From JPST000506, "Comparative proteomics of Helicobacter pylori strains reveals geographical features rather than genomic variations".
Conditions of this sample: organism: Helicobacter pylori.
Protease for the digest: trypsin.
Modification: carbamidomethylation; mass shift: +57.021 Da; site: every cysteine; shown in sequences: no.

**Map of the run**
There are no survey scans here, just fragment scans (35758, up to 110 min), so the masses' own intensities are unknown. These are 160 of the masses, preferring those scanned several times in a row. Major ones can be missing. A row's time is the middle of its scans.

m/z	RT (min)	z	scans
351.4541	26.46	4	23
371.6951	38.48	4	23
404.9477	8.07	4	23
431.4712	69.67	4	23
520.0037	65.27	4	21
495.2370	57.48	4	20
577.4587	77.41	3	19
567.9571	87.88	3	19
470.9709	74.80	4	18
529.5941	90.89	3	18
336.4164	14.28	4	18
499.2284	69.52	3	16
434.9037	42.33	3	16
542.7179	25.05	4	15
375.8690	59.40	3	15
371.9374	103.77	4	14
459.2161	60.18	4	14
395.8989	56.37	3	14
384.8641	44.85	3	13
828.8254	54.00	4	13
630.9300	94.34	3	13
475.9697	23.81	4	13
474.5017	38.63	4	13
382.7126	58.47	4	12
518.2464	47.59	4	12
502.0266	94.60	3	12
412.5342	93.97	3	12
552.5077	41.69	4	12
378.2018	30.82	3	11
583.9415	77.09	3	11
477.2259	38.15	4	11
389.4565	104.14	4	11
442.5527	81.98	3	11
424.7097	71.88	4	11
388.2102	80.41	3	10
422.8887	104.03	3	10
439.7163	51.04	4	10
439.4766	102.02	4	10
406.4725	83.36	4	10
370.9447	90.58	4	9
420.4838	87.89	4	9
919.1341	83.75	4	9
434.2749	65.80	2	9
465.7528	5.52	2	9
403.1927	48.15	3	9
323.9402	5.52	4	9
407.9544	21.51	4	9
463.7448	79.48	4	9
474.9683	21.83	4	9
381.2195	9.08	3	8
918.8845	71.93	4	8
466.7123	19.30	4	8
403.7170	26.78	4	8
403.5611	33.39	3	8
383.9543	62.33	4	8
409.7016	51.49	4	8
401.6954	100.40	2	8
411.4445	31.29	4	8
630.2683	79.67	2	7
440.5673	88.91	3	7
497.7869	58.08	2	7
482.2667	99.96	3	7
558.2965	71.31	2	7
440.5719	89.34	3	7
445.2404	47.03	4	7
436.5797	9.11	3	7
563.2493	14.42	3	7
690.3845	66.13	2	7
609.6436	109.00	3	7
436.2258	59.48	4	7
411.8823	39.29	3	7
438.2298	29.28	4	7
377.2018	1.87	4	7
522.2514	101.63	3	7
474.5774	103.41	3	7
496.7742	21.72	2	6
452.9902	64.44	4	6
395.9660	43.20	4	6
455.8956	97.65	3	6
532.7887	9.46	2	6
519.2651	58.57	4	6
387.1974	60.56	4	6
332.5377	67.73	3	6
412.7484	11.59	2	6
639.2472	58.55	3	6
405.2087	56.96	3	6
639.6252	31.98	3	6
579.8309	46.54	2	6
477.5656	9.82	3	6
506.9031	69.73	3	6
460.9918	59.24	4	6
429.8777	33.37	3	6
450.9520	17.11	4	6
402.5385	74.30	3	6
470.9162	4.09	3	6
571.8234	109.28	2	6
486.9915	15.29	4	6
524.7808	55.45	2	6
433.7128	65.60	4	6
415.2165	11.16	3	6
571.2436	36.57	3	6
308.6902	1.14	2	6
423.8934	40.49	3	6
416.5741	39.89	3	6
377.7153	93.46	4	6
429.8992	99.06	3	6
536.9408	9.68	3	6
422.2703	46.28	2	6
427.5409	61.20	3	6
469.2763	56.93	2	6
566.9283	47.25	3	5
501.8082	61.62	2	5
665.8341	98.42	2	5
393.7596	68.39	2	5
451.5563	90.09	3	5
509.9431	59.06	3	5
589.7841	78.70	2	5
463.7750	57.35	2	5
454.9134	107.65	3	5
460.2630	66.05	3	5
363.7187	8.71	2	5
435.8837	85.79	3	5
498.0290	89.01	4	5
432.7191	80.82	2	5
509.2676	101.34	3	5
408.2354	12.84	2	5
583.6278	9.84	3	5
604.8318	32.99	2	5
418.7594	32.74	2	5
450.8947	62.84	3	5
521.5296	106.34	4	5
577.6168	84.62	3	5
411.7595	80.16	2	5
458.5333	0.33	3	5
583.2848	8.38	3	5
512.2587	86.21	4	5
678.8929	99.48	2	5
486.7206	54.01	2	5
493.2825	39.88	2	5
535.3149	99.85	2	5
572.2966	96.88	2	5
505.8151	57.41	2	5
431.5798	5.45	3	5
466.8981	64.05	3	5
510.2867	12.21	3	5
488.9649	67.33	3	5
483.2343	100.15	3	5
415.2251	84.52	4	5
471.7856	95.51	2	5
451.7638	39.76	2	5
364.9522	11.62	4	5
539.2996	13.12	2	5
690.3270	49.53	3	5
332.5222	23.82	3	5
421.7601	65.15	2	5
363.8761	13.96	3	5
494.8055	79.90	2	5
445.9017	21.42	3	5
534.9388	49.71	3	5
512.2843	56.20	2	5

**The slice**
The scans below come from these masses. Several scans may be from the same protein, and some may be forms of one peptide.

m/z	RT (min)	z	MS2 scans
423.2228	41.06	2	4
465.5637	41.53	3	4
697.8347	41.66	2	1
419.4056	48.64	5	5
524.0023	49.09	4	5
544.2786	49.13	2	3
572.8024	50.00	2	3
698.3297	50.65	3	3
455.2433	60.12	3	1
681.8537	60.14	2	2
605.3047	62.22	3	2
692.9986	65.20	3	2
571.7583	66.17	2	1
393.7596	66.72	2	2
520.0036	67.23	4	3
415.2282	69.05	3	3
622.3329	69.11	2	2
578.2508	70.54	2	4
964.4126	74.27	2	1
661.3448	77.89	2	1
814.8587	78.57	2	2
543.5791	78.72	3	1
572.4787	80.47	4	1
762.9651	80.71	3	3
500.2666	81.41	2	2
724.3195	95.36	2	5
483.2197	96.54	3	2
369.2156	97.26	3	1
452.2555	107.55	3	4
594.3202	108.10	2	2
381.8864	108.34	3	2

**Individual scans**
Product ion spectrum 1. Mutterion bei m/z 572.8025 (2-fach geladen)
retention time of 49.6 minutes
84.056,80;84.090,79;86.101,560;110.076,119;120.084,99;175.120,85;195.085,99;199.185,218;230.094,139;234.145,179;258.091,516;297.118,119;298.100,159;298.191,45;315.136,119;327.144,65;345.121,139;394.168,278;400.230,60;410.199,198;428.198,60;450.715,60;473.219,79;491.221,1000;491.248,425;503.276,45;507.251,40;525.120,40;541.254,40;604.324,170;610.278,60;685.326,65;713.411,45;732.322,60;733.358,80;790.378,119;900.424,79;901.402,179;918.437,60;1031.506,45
Candidate peptides:
#1 IIQGEIPCSK, probability 99%
Fragment annotation: 234.145: y(2), 345.121: internal PCS, 394.168: y(3), 450.715: y(8)-H2O++, 473.219: y(4)-H2O, 491.221: y(4), 507.251: y(9)-H2O++, 604.324: y(5), 733.358: y(6), 790.378: y(7), 900.424: y(8)-H2O, 901.402: y(8)-NH3, 918.437: y(8), 1031.506: y(9)

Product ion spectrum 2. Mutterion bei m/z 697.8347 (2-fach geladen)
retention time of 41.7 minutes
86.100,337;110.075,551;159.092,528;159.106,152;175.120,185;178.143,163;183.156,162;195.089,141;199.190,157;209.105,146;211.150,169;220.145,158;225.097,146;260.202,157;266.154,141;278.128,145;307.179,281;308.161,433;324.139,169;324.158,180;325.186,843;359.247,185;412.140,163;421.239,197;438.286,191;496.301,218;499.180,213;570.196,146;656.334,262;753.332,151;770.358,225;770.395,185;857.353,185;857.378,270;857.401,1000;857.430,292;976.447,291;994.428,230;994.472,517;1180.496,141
Candidate peptides:
#1 ITWHSNCHALR, probability 99%
Fragment annotation: 159.092: W immonium, 175.120: y(1), 359.247: y(3), 412.140: internal NCH, 496.301: y(4), 656.334: y(5), 753.332: y(6)-NH3, 770.358: y(6), 857.401: y(7), 976.447: y(8)-H2O, 994.472: y(8)

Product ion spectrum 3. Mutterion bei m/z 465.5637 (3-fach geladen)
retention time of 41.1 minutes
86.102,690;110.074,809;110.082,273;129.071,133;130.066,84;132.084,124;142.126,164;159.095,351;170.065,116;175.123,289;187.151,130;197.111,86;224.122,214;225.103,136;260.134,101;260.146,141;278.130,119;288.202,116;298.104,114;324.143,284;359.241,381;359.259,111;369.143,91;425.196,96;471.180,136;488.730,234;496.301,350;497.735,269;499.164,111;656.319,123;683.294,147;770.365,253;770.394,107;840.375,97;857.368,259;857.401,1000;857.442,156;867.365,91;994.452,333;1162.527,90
Same neutral mass as scan 2, in a different charge state. Recurring here: that scan's y(3), y(4), y(5), y(6), y(7) and y(8).
Candidate peptides:
#1 ITWHSNCHALR, probability 99%
Fragment annotation: 110.074: H immonium, 288.202: y(2), 324.143: internal WH, 359.241: y(3), 488.730: y(8)-H2O++, 496.301: y(4), 497.735: y(8)++, 656.319: y(5), 770.365: y(6), 840.375: y(7)-NH3, 857.401: y(7), 994.452: y(8), 1162.527: y(9)-H2O

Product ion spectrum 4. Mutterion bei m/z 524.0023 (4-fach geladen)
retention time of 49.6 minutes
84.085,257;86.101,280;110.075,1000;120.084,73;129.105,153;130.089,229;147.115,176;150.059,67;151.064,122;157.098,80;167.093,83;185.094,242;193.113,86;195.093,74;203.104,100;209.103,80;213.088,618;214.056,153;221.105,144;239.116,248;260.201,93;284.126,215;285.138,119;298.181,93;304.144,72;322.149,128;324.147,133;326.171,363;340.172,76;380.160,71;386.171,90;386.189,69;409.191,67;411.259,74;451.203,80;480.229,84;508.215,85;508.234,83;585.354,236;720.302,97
Candidate peptides:
#1 TMHTYHTEGAGGGHAPDIIK, probability 50%
#2 TM(+15.99)HTFHTEGAGGGHAPDIIK, probability 10%
Fragment annotation (top candidate): 130.089: y(1)-NH3, 147.115: y(1), 260.201: y(2), 386.171: b(6)++, 585.354: y(5)

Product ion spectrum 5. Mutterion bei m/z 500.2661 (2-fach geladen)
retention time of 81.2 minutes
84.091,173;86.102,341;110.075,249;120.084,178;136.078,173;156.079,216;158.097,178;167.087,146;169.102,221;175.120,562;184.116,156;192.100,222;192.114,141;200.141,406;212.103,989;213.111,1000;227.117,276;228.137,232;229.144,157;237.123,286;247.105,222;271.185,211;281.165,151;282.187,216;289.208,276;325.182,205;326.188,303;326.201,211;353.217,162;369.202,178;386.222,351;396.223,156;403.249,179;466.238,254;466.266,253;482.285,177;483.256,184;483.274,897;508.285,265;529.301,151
Candidate peptides:
#1 YTINPAIAH, probability 45%
Fragment annotation: 136.078: Y immonium, 156.079: y(1), 227.117: y(2), 237.123: a(2), 247.105: b(2)-H2O, 508.285: y(5)

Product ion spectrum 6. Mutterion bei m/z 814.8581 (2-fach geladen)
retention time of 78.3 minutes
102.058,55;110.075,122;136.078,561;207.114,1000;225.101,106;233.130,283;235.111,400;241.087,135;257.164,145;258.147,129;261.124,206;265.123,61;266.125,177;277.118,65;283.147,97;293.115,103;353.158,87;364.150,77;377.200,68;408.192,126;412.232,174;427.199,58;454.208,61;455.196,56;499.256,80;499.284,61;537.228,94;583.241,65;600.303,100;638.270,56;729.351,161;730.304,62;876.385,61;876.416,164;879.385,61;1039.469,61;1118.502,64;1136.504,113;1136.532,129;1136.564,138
Candidate peptides:
#1 AYEEPYFETSHQK, probability 99%
Fragment annotation: 136.078: Y immonium, 207.114: a(2), 235.111: b(2), 258.147: y(2)-NH3, 261.124: internal PY, 266.125: internal HQ, 277.118: internal FE, 353.158: internal SHQ, 364.150: b(3), 408.192: internal PYF, 412.232: y(3), 499.256: y(4), 537.228: internal EPYF, 600.303: y(5), 729.351: y(6), 876.416: y(7), 1039.469: y(8), 1136.532: y(9)

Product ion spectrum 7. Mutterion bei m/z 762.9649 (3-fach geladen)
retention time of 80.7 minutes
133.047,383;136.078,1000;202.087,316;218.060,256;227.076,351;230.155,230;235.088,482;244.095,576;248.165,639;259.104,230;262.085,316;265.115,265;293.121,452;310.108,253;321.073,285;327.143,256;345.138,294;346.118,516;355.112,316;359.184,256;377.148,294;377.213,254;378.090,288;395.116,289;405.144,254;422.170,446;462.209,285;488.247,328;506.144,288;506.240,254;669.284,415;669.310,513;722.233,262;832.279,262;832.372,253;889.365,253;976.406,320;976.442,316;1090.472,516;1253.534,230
Candidate peptides:
#1 DQTCCGQPSYNSGYYEETK, probability 99%
Fragment annotation: 136.078: Y immonium, 244.095: b(2), 248.165: y(2), 259.104: internal NSG, 345.138: b(3), 346.118: internal CGQ, 378.090: internal CCG, 422.170: internal YNSG, 506.240: y(4), 669.310: y(5), 722.233: b(6), 832.279: b(7)-H2O, 832.372: y(6), 976.442: y(8), 1090.472: y(9), 1253.534: y(10)

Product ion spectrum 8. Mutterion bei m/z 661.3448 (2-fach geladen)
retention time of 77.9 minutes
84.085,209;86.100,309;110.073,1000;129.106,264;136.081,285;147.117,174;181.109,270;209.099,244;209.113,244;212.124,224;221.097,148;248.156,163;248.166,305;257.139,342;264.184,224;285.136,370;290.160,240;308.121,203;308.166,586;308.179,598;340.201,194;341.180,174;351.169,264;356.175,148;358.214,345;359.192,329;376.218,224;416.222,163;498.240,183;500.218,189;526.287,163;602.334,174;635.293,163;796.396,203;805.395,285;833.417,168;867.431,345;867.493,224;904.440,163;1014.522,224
Candidate peptides:
#1 VAHFASGYLQTK, probability 90%
Fragment annotation: 110.073: H immonium, 248.156: y(2), 290.160: b(3)-H2O, 308.121: internal SGY, 308.166: b(3), 358.214: y(3)-H2O, 359.192: y(3)-NH3, 376.218: y(3), 526.287: b(5), 1014.522: y(9)

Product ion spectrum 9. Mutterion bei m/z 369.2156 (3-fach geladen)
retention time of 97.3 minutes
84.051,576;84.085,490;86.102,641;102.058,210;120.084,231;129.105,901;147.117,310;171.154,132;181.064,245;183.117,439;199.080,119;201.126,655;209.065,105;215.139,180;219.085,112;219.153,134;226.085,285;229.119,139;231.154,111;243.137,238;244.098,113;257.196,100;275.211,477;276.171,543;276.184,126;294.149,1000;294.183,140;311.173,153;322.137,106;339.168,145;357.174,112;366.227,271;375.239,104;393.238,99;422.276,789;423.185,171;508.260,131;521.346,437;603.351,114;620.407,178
Candidate peptides:
#1 ENLEVVFKK, probability 99%
Fragment annotation: 120.084: F immonium, 226.085: b(2)-H2O, 257.196: y(2)-H2O, 275.211: y(2), 339.168: b(3)-H2O, 357.174: b(3), 366.227: y(6)-H2O++, 375.239: y(6)++, 422.276: y(3), 521.346: y(4), 620.407: y(5)

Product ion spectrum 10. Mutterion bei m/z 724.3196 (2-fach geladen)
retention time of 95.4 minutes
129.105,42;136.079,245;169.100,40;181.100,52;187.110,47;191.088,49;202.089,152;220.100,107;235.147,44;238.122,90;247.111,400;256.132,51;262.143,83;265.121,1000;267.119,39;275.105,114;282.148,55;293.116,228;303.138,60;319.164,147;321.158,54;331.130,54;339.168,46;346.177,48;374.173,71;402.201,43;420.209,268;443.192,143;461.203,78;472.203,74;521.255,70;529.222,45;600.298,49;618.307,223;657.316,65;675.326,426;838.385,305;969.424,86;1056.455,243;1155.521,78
Candidate peptides:
#1 EYVSMYGPTTGDK, probability 99%
Fragment annotation: 262.143: y(2), 265.121: a(2), 275.105: b(2)-H2O, 293.116: b(2), 319.164: y(3), 374.173: b(3)-H2O, 402.201: y(4)-H2O, 420.209: y(4), 461.203: b(4)-H2O, 472.203: internal PTTGD, 521.255: y(5), 600.298: y(6)-H2O, 618.307: y(6), 657.316: y(7)-H2O, 675.326: y(7), 838.385: y(8), 969.424: y(9), 1056.455: y(10), 1155.521: y(11)

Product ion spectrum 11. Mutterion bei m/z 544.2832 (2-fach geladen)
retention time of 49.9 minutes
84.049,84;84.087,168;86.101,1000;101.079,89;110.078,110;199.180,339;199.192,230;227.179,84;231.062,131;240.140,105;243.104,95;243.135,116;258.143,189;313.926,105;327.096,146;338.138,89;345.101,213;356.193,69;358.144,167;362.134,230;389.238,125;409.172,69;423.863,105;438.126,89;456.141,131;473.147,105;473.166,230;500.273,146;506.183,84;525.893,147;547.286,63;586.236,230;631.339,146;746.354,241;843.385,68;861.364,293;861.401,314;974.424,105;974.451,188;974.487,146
Candidate peptides:
#1 ILDDNQLEK, probability 99%
Fragment annotation: 199.180: a(2), 227.179: b(2), 258.143: y(2)-H2O, 356.193: internal NQL, 389.238: y(3), 473.166: internal DDNQ, 500.273: y(4)-NH3, 631.339: y(5), 746.354: y(6), 843.385: y(7)-H2O, 861.401: y(7), 974.487: y(8)

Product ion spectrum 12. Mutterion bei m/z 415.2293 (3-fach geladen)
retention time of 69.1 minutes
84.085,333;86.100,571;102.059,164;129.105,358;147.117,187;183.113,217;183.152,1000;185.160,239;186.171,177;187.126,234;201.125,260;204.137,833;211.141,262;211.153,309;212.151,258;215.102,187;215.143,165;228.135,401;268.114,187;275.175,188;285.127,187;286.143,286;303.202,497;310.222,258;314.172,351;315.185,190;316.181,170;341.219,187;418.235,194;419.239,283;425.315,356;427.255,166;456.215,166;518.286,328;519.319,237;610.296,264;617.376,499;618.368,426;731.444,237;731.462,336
Candidate peptides:
#1 LNIITGENNAGK, probability 90%
Fragment annotation: 204.137: y(2), 228.135: b(2), 275.175: y(3), 341.219: b(3)

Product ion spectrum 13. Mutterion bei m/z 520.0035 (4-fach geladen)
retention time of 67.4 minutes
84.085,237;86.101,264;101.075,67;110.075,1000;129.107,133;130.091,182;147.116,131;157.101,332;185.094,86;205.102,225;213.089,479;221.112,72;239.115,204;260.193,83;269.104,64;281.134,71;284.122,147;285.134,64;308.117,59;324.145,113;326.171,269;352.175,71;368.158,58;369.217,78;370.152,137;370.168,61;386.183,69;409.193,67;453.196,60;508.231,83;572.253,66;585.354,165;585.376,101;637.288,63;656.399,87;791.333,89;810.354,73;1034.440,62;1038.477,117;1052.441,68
Candidate peptides:
#1 TMHTFHTEGAGGGHAPDIIK, probability 60%
Fragment annotation: 205.102: a(2), 260.193: y(2), 370.152: b(3), 453.196: b(4)-H2O, 585.354: y(5), 656.399: y(6)

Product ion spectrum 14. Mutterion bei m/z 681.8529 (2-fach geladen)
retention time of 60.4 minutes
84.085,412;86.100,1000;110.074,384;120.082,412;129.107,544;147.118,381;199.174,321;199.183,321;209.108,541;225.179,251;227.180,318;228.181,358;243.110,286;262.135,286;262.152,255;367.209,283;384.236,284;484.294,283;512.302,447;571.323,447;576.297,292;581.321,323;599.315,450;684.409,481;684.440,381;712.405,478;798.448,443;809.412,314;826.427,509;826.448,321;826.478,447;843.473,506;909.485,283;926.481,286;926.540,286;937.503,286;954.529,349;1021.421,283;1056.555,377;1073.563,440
Candidate peptides:
#1 RLNQSLNQFDK, probability 99%
Fragment annotation: 120.082: F immonium, 262.135: y(2), 367.209: b(3)-NH3, 384.236: b(3), 484.294: a(4), 512.302: b(4), 571.323: a(5), 581.321: b(5)-H2O, 599.315: b(5), 684.409: a(6), 712.405: b(6), 798.448: a(7), 809.412: b(7)-NH3, 826.448: b(7), 937.503: b(8)-NH3, 954.529: b(8)

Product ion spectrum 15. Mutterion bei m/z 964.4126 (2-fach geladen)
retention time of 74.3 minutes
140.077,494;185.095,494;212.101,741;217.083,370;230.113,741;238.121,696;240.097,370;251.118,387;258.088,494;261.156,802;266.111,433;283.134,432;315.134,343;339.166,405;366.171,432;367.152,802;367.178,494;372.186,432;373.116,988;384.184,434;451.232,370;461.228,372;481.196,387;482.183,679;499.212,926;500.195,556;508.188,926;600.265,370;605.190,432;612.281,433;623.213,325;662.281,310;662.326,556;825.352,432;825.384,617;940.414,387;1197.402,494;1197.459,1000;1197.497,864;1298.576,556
Candidate peptides:
#1 QTATDITPCDYSNAENK, probability 90%
Fragment annotation: 212.101: b(2)-H2O, 230.113: b(2), 261.156: y(2), 315.134: internal NAE, 372.186: y(3)-H2O, 384.184: b(4)-H2O, 461.228: y(4), 499.212: b(5)-H2O, 500.195: b(5)-NH3, 623.213: internal PCDYS, 662.326: y(6), 825.384: y(7), 940.414: y(8), 1197.497: y(10)

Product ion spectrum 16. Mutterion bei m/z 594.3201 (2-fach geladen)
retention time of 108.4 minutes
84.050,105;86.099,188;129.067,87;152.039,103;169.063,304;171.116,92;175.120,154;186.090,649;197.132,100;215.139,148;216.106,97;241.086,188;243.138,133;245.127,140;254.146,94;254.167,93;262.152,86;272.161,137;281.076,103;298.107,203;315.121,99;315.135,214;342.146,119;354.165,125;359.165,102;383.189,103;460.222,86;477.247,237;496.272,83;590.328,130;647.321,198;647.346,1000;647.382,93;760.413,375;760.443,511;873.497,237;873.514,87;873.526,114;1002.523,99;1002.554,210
Candidate peptides:
#1 GQELLGITNSR, probability 99%
Fragment annotation: 86.099: L/I immonium, 169.063: b(2)-NH3, 175.120: y(1), 186.090: b(2), 215.139: internal IT, 245.127: y(2)-NH3, 262.152: y(2), 272.161: internal GIT, 298.107: b(3)-NH3, 315.135: b(3), 359.165: y(3)-NH3, 460.222: y(4)-NH3, 477.247: y(4), 590.328: y(5), 647.346: y(6), 760.443: y(7), 873.514: y(8), 1002.554: y(9)

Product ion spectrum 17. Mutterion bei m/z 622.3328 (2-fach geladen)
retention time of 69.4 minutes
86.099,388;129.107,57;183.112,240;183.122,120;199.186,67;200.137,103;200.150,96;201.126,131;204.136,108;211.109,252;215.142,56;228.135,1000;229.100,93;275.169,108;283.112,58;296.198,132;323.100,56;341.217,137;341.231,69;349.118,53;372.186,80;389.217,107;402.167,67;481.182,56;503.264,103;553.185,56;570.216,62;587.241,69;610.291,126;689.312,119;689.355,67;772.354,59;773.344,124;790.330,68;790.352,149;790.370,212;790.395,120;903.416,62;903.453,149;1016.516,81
The same neutral mass as scan 12, at another charge and at about the same time. Shared peaks include scan 12's b(2), b(3), y(2) and y(3).
Candidate peptides:
#1 LNIITGENNAGK, probability 99%
Fragment annotation: 200.137: a(2), 204.136: y(2), 211.109: b(2)-NH3, 228.135: b(2), 275.169: y(3), 341.217: b(3), 372.186: y(4)-NH3, 389.217: y(4), 503.264: y(5), 689.312: y(7), 772.354: y(8)-H2O, 773.344: y(8)-NH3, 790.370: y(8), 903.453: y(9)

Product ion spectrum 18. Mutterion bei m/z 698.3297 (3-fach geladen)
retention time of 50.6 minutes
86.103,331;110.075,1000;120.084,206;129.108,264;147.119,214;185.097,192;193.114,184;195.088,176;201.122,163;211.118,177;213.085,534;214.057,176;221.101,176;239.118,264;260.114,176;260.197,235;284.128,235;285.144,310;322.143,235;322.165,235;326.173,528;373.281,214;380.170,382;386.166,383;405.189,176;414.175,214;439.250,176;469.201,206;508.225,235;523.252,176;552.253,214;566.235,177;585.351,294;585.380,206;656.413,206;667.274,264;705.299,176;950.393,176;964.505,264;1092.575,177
Candidate peptides:
#1 TMHTYHTEGAGGGHAPDIIK, probability 65%
#2 TM(+15.99)HTFHTEGAGGGHAPDIIK, probability 20%
Fragment annotation (top candidate): 260.197: y(2), 373.281: y(3), 386.166: b(6)++, 585.351: y(5), 964.505: y(10), 1092.575: y(12)

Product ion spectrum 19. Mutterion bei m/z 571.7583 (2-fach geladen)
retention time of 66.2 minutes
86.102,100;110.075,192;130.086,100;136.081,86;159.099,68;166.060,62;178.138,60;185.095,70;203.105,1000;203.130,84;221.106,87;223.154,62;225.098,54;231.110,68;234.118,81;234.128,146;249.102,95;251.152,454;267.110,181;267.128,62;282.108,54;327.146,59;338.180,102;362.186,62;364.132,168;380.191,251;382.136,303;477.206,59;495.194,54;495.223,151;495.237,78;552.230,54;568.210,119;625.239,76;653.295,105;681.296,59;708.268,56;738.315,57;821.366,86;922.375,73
Candidate peptides:
#1 IHEDWGTTPS, probability 99%
Fragment annotation: 185.095: y(2)-H2O, 203.105: y(2), 223.154: a(2), 251.152: b(2), 267.110: internal HE, 362.186: b(3)-H2O, 380.191: b(3), 382.136: internal HED, 477.206: b(4)-H2O, 495.223: b(4), 681.296: b(5), 738.315: b(6), 821.366: b(7)-H2O

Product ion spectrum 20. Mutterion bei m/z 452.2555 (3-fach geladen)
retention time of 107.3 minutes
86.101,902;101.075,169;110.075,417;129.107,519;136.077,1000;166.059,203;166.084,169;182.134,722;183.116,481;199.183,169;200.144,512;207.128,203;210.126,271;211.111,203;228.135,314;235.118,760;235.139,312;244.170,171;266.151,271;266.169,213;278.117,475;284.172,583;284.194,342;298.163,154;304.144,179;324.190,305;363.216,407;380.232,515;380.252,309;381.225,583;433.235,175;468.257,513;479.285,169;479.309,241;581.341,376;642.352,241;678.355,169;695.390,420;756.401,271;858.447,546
Candidate peptides:
#1 QVLGVYNISPHK, probability 99%
Fragment annotation: 136.077: Y immonium, 210.126: b(2)-H2O, 211.111: b(2)-NH3, 228.135: b(2), 235.118: internal PH, 284.172: y(2), 324.190: b(3)-NH3, 363.216: y(3)-H2O, 380.232: b(4)-H2O, 381.225: y(3), 468.257: y(4), 581.341: y(5), 678.355: y(6)-NH3, 695.390: y(6), 756.401: b(7)-H2O, 858.447: y(7)

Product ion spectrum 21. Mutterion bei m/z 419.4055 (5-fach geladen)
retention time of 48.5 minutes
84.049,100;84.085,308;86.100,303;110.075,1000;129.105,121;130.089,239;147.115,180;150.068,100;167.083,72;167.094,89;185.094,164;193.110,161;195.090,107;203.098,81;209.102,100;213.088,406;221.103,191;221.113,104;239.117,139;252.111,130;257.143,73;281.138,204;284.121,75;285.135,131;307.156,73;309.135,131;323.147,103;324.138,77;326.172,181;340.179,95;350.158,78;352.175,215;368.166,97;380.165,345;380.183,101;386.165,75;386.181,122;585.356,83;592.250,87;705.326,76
Candidate peptides:
#1 TMHTYHTEGAGGGHAPDIIK, probability 50%
#2 TM(+15.99)HTFHTEGAGGGHAPDIIK, probability 10%
Fragment annotation (top candidate): 147.115: y(1), 386.165: b(6)++, 585.356: y(5)

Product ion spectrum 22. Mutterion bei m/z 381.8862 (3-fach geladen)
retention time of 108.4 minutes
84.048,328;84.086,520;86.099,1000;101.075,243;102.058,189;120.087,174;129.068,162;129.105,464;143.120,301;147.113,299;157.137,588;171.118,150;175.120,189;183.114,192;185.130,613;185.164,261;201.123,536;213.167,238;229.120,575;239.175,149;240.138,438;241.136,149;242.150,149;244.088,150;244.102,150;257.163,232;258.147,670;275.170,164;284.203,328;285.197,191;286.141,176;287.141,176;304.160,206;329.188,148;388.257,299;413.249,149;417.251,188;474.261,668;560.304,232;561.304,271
Candidate peptides:
#1 ALVEVAGDLQK at M+1, probability 90%
Fragment annotation: 86.099: L/I immonium, 147.113: y(1), 185.130: b(2), 257.163: y(2)-H2O, 258.147: y(2)-NH3, 275.170: y(2), 286.141: internal GDL, 388.257: y(3), 560.304: y(5), 561.304: y(5) 13C

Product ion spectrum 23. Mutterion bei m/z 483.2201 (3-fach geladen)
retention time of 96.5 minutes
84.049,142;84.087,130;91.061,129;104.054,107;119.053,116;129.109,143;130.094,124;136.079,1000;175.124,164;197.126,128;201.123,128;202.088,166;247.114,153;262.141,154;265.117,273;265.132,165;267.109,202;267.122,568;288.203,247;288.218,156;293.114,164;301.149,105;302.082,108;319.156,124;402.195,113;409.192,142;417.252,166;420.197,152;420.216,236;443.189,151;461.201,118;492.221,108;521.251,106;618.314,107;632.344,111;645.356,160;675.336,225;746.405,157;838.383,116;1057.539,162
Same neutral mass as scan 10, at another charge. Recurring here: that scan's b(2), y(2), y(3), y(4), y(5), y(6), y(7) and y(8).
Candidate peptides:
#1 EYVSMYGPTTGDK, probability 99%
Fragment annotation: 104.054: M immonium, 262.141: y(2), 265.117: a(2), 293.114: b(2), 301.149: y(3)-H2O, 319.156: y(3), 402.195: y(4)-H2O, 420.216: y(4), 461.201: b(4)-H2O, 521.251: y(5), 618.314: y(6), 675.336: y(7), 838.383: y(8)

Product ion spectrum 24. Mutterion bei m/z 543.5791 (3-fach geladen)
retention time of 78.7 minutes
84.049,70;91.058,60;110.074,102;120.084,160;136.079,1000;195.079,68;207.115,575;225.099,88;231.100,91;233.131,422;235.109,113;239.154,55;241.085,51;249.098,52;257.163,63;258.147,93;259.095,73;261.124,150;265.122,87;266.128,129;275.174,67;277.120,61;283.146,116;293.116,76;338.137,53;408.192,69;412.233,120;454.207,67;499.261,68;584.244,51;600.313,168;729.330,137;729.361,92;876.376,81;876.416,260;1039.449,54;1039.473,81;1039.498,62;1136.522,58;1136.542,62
The same neutral mass as scan 6, in a different charge state and at about the same time. Recurring here: that scan's b(2), y(3), y(4), y(5), y(6), y(7), y(8) and y(9).
Candidate peptides:
#1 AYEEPYFETSHQK, probability 99%
Fragment annotation: 110.074: H immonium, 120.084: F immonium, 207.115: a(2), 235.109: b(2), 257.163: y(2)-H2O, 258.147: y(2)-NH3, 275.174: y(2), 408.192: internal PYF, 412.233: y(3), 454.207: internal TSHQ, 499.261: y(4), 600.313: y(5), 729.361: y(6), 876.416: y(7), 1039.473: y(8), 1136.542: y(9)

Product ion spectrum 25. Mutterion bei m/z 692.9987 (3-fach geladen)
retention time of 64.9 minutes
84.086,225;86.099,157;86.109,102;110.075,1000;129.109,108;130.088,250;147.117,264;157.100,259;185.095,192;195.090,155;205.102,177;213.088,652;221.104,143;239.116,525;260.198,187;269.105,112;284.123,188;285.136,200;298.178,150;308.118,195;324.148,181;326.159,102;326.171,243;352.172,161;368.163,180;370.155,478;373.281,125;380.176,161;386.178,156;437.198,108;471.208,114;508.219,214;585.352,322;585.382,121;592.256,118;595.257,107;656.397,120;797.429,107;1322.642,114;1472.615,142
Candidate peptides:
#1 TMHTFHTEGAGGGHAPDIIK, probability 90%
Fragment annotation: 86.099: L/I immonium, 130.088: y(1)-NH3, 205.102: a(2), 260.198: y(2), 284.123: internal APD, 326.171: internal PDI, 370.155: b(3), 373.281: y(3), 471.208: b(4), 585.352: y(5), 656.397: y(6)

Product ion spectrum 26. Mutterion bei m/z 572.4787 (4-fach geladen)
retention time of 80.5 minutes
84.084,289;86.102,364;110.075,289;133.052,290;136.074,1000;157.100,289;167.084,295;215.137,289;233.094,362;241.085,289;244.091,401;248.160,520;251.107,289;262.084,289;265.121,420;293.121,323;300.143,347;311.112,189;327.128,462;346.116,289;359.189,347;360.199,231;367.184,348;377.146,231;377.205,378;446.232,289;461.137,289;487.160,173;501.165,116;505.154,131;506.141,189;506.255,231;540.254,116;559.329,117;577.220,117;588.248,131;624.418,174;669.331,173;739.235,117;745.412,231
Candidate peptides:
#1 DQTCCGQPSYNSGYYEETK, probability 60%
Fragment annotation: 136.074: Y immonium, 244.091: b(2), 248.160: y(2), 327.128: b(3)-H2O, 346.116: internal CGQ, 359.189: y(3)-H2O, 377.205: y(3), 487.160: b(4)-H2O, 506.255: y(4)

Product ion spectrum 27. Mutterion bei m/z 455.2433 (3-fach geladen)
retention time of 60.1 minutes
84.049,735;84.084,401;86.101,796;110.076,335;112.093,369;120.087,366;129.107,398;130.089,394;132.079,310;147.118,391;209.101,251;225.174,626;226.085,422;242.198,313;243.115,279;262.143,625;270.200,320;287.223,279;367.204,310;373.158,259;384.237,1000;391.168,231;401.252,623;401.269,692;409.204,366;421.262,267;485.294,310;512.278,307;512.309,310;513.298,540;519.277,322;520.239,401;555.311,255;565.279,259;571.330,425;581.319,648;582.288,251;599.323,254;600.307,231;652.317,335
Candidate peptides:
#1 RLNQSLNQFDK at M+1, probability 55%
Fragment annotation: 242.198: a(2), 262.143: y(2), 367.204: b(3)-NH3, 384.237: b(3), 409.204: y(3), 520.239: y(4)-NH3, 571.330: a(5), 581.319: b(5)-H2O, 582.288: b(5)-NH3, 599.323: b(5)

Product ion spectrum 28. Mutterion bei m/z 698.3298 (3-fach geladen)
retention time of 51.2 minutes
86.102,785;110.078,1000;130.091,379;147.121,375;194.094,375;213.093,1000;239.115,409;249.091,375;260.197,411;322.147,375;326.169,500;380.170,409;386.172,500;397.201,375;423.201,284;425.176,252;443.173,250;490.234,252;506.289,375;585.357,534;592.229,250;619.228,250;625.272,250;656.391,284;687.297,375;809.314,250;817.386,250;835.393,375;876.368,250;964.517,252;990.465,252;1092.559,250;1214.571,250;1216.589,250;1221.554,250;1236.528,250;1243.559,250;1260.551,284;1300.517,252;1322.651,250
Candidate peptides:
#1 TMHTYHTEGAGGGHAPDIIK, probability 45%
#2 TM(+15.99)HTFHTEGAGGGHAPDIIK, probability 45%
Fragment annotation (top candidate): 260.197: y(2), 386.172: b(6)++, 585.357: y(5), 656.391: y(6), 964.517: y(10), 1092.559: y(12), 1300.517: b(13), 1322.651: y(14)

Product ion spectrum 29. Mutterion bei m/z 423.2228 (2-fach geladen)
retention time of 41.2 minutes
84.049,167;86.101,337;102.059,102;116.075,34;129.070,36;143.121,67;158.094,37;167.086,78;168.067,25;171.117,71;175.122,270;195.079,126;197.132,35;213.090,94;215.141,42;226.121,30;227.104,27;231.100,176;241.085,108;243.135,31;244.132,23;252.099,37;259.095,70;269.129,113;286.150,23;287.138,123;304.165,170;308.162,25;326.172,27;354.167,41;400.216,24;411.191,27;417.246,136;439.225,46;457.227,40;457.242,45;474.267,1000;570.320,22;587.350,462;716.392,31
Candidate peptides:
#1 EELGLER, probability 99%
Fragment annotation: 158.094: y(1)-NH3, 175.122: y(1), 215.141: internal EL-CO, 231.100: a(2), 241.085: b(2)-H2O, 243.135: internal EL, 259.095: b(2), 286.150: y(2)-H2O, 287.138: y(2)-NH3, 304.165: y(2), 354.167: b(3)-H2O, 400.216: y(3)-NH3, 411.191: b(4)-H2O, 417.246: y(3), 457.242: y(4)-NH3, 474.267: y(4), 570.320: y(5)-NH3, 587.350: y(5), 716.392: y(6)

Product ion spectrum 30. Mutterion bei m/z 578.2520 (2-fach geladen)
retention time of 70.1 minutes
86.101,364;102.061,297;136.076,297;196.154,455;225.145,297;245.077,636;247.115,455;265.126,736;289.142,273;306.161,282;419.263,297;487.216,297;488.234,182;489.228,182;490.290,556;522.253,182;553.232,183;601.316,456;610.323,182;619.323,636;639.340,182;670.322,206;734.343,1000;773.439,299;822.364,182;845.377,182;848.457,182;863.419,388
Candidate peptides:
#1 EYEDEAIMR, probability 99%
Fragment annotation: 136.076: Y immonium, 306.161: y(2), 490.290: y(4), 601.316: y(5)-H2O, 619.323: y(5), 734.343: y(6), 845.377: y(7)-H2O

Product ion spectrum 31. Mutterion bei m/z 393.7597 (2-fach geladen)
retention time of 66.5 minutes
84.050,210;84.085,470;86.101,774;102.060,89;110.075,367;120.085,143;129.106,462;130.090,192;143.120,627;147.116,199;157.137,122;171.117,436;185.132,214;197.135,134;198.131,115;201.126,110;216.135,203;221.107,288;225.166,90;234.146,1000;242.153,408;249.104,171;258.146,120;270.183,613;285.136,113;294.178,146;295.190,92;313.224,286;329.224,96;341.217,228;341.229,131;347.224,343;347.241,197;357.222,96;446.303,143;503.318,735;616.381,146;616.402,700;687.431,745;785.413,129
Candidate peptides:
#1 VALGVISK, probability 99%
Fragment annotation: 143.120: a(2), 216.135: y(2)-H2O, 234.146: y(2), 270.183: internal LGV, 313.224: a(4), 329.224: y(3)-H2O, 341.217: b(4), 347.224: y(3), 446.303: y(4), 503.318: y(5), 616.402: y(6), 687.431: y(7)

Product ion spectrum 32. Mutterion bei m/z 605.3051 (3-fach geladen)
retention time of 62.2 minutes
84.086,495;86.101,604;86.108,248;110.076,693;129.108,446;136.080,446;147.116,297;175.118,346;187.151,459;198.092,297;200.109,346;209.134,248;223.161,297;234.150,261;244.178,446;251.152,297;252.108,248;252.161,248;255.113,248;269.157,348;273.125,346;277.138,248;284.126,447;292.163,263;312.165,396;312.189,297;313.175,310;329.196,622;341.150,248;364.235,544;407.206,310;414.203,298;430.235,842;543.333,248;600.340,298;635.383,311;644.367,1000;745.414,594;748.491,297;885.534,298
Candidate peptides:
#1 IGGGTGPADGTNATTITPGR, probability 90%
Fragment annotation: 175.118: y(1), 312.165: y(3)-NH3, 312.189: internal ITP, 329.196: y(3), 430.235: y(4), 543.333: y(5), 644.367: y(6), 745.414: y(7)

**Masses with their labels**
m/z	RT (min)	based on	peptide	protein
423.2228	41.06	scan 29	EELGLER	ureB
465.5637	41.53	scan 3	ITWHSNCHALR	(Fe-S)-binding protein (A0AB37V004)
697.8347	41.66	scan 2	ITWHSNCHALR	(Fe-S)-binding protein (A0AB37V004)
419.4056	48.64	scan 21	TMHTYHTEGAGGGHAPDIIK (only a guess)	a variant or close relative of ureB, if the peptide is right
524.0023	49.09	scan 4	TMHTYHTEGAGGGHAPDIIK (only a guess)	a variant or close relative of ureB, if the peptide is right
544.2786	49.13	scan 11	ILDDNQLEK	AAA family ATPase (A0A3N5CPK3)
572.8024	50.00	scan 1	IIQGEIPCSK	HP_0404
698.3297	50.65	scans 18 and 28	TMHTYHTEGAGGGHAPDIIK (uncertain)	a variant or close relative of ureB, if the peptide is right
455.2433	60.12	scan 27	RLNQSLNQFDK at M+1 (uncertain)	AAA family ATPase (A0A3N5CPK3), if the peptide is right
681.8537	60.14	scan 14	RLNQSLNQFDK	AAA family ATPase (A0A3N5CPK3)
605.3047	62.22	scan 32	IGGGTGPADGTNATTITPGR	ureB
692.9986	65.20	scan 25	TMHTFHTEGAGGGHAPDIIK	ureB
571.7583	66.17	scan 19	IHEDWGTTPS	ureB
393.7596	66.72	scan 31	VALGVISK	Transporter substrate-binding domain-containing protein (A0A0K9MTS5)
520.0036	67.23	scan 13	TMHTFHTEGAGGGHAPDIIK (uncertain)	ureB, if the peptide is right
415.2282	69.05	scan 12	LNIITGENNAGK	AAA family ATPase (A0A3N5CPK3)
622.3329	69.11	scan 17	LNIITGENNAGK	AAA family ATPase (A0A3N5CPK3)
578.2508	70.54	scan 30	EYEDEAIMR	Insulinase family protein (A0AAE7TSN3)
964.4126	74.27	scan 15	QTATDITPCDYSNAENK	a variant or close relative of Competence protein (A0ABD6QYW6)
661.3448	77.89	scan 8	VAHFASGYLQTK	Insulinase family protein (A0AAE7TSN3)
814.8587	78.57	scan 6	AYEEPYFETSHQK	Insulinase family protein (A0AAE7TSN3)
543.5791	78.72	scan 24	AYEEPYFETSHQK	Insulinase family protein (A0AAE7TSN3)
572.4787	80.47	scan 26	DQTCCGQPSYNSGYYEETK (uncertain)	(Fe-S)-binding protein (A0AB37V004), if the peptide is right
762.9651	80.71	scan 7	DQTCCGQPSYNSGYYEETK	(Fe-S)-binding protein (A0AB37V004)
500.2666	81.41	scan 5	YTINPAIAH (only a guess)	ureB, if the peptide is right
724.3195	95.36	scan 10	EYVSMYGPTTGDK	ureB
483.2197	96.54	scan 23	EYVSMYGPTTGDK	ureB
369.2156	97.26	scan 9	ENLEVVFKK	(Fe-S)-binding protein (A0AB37V004)
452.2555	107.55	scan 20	QVLGVYNISPHK	Competence protein (A0ABD6QYW6)
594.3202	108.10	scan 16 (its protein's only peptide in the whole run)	GQELLGITNSR	Outer membrane protein (A0A4Y4XFC9) (rests on one peptide)
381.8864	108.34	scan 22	ALVEVAGDLQK at M+1	tsf

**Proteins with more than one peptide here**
- Scans 2, 3, 7 and 9: 3 peptides of (Fe-S)-binding protein (EC547_03730, A0AB37V004). These scans cover residues 29-56 and 132-142 of its 242 residues. Scan 26 may belong here too.
- Scans 6, 8, 24 and 30: 3 peptides of Insulinase family protein (HG562_03620, A0AAE7TSN3). These scans cover residues 113-121, 233-245 and 315-326 of its 432 residues.
- Scans 10, 19, 23, 25, 29 and 32: 5 peptides of Urease subunit beta (ureB, P69996). These scans cover residues 8-20, 157-176, 220-229, 269-288 and 505-511 of its 569 residues. Scans 4, 5, 13, 18, 21 and 28 may belong here too.
- Scans 11, 12, 14 and 17: 3 peptides of AAA family ATPase (EGW01_00280, A0A3N5CPK3). These scans cover residues 24-35 and 218-237 of its 394 residues. Scan 27 may belong here too.
- Scans 15 and 20: 2 peptides of Competence protein (B0X56_00895, A0ABD6QYW6) or of its close relatives.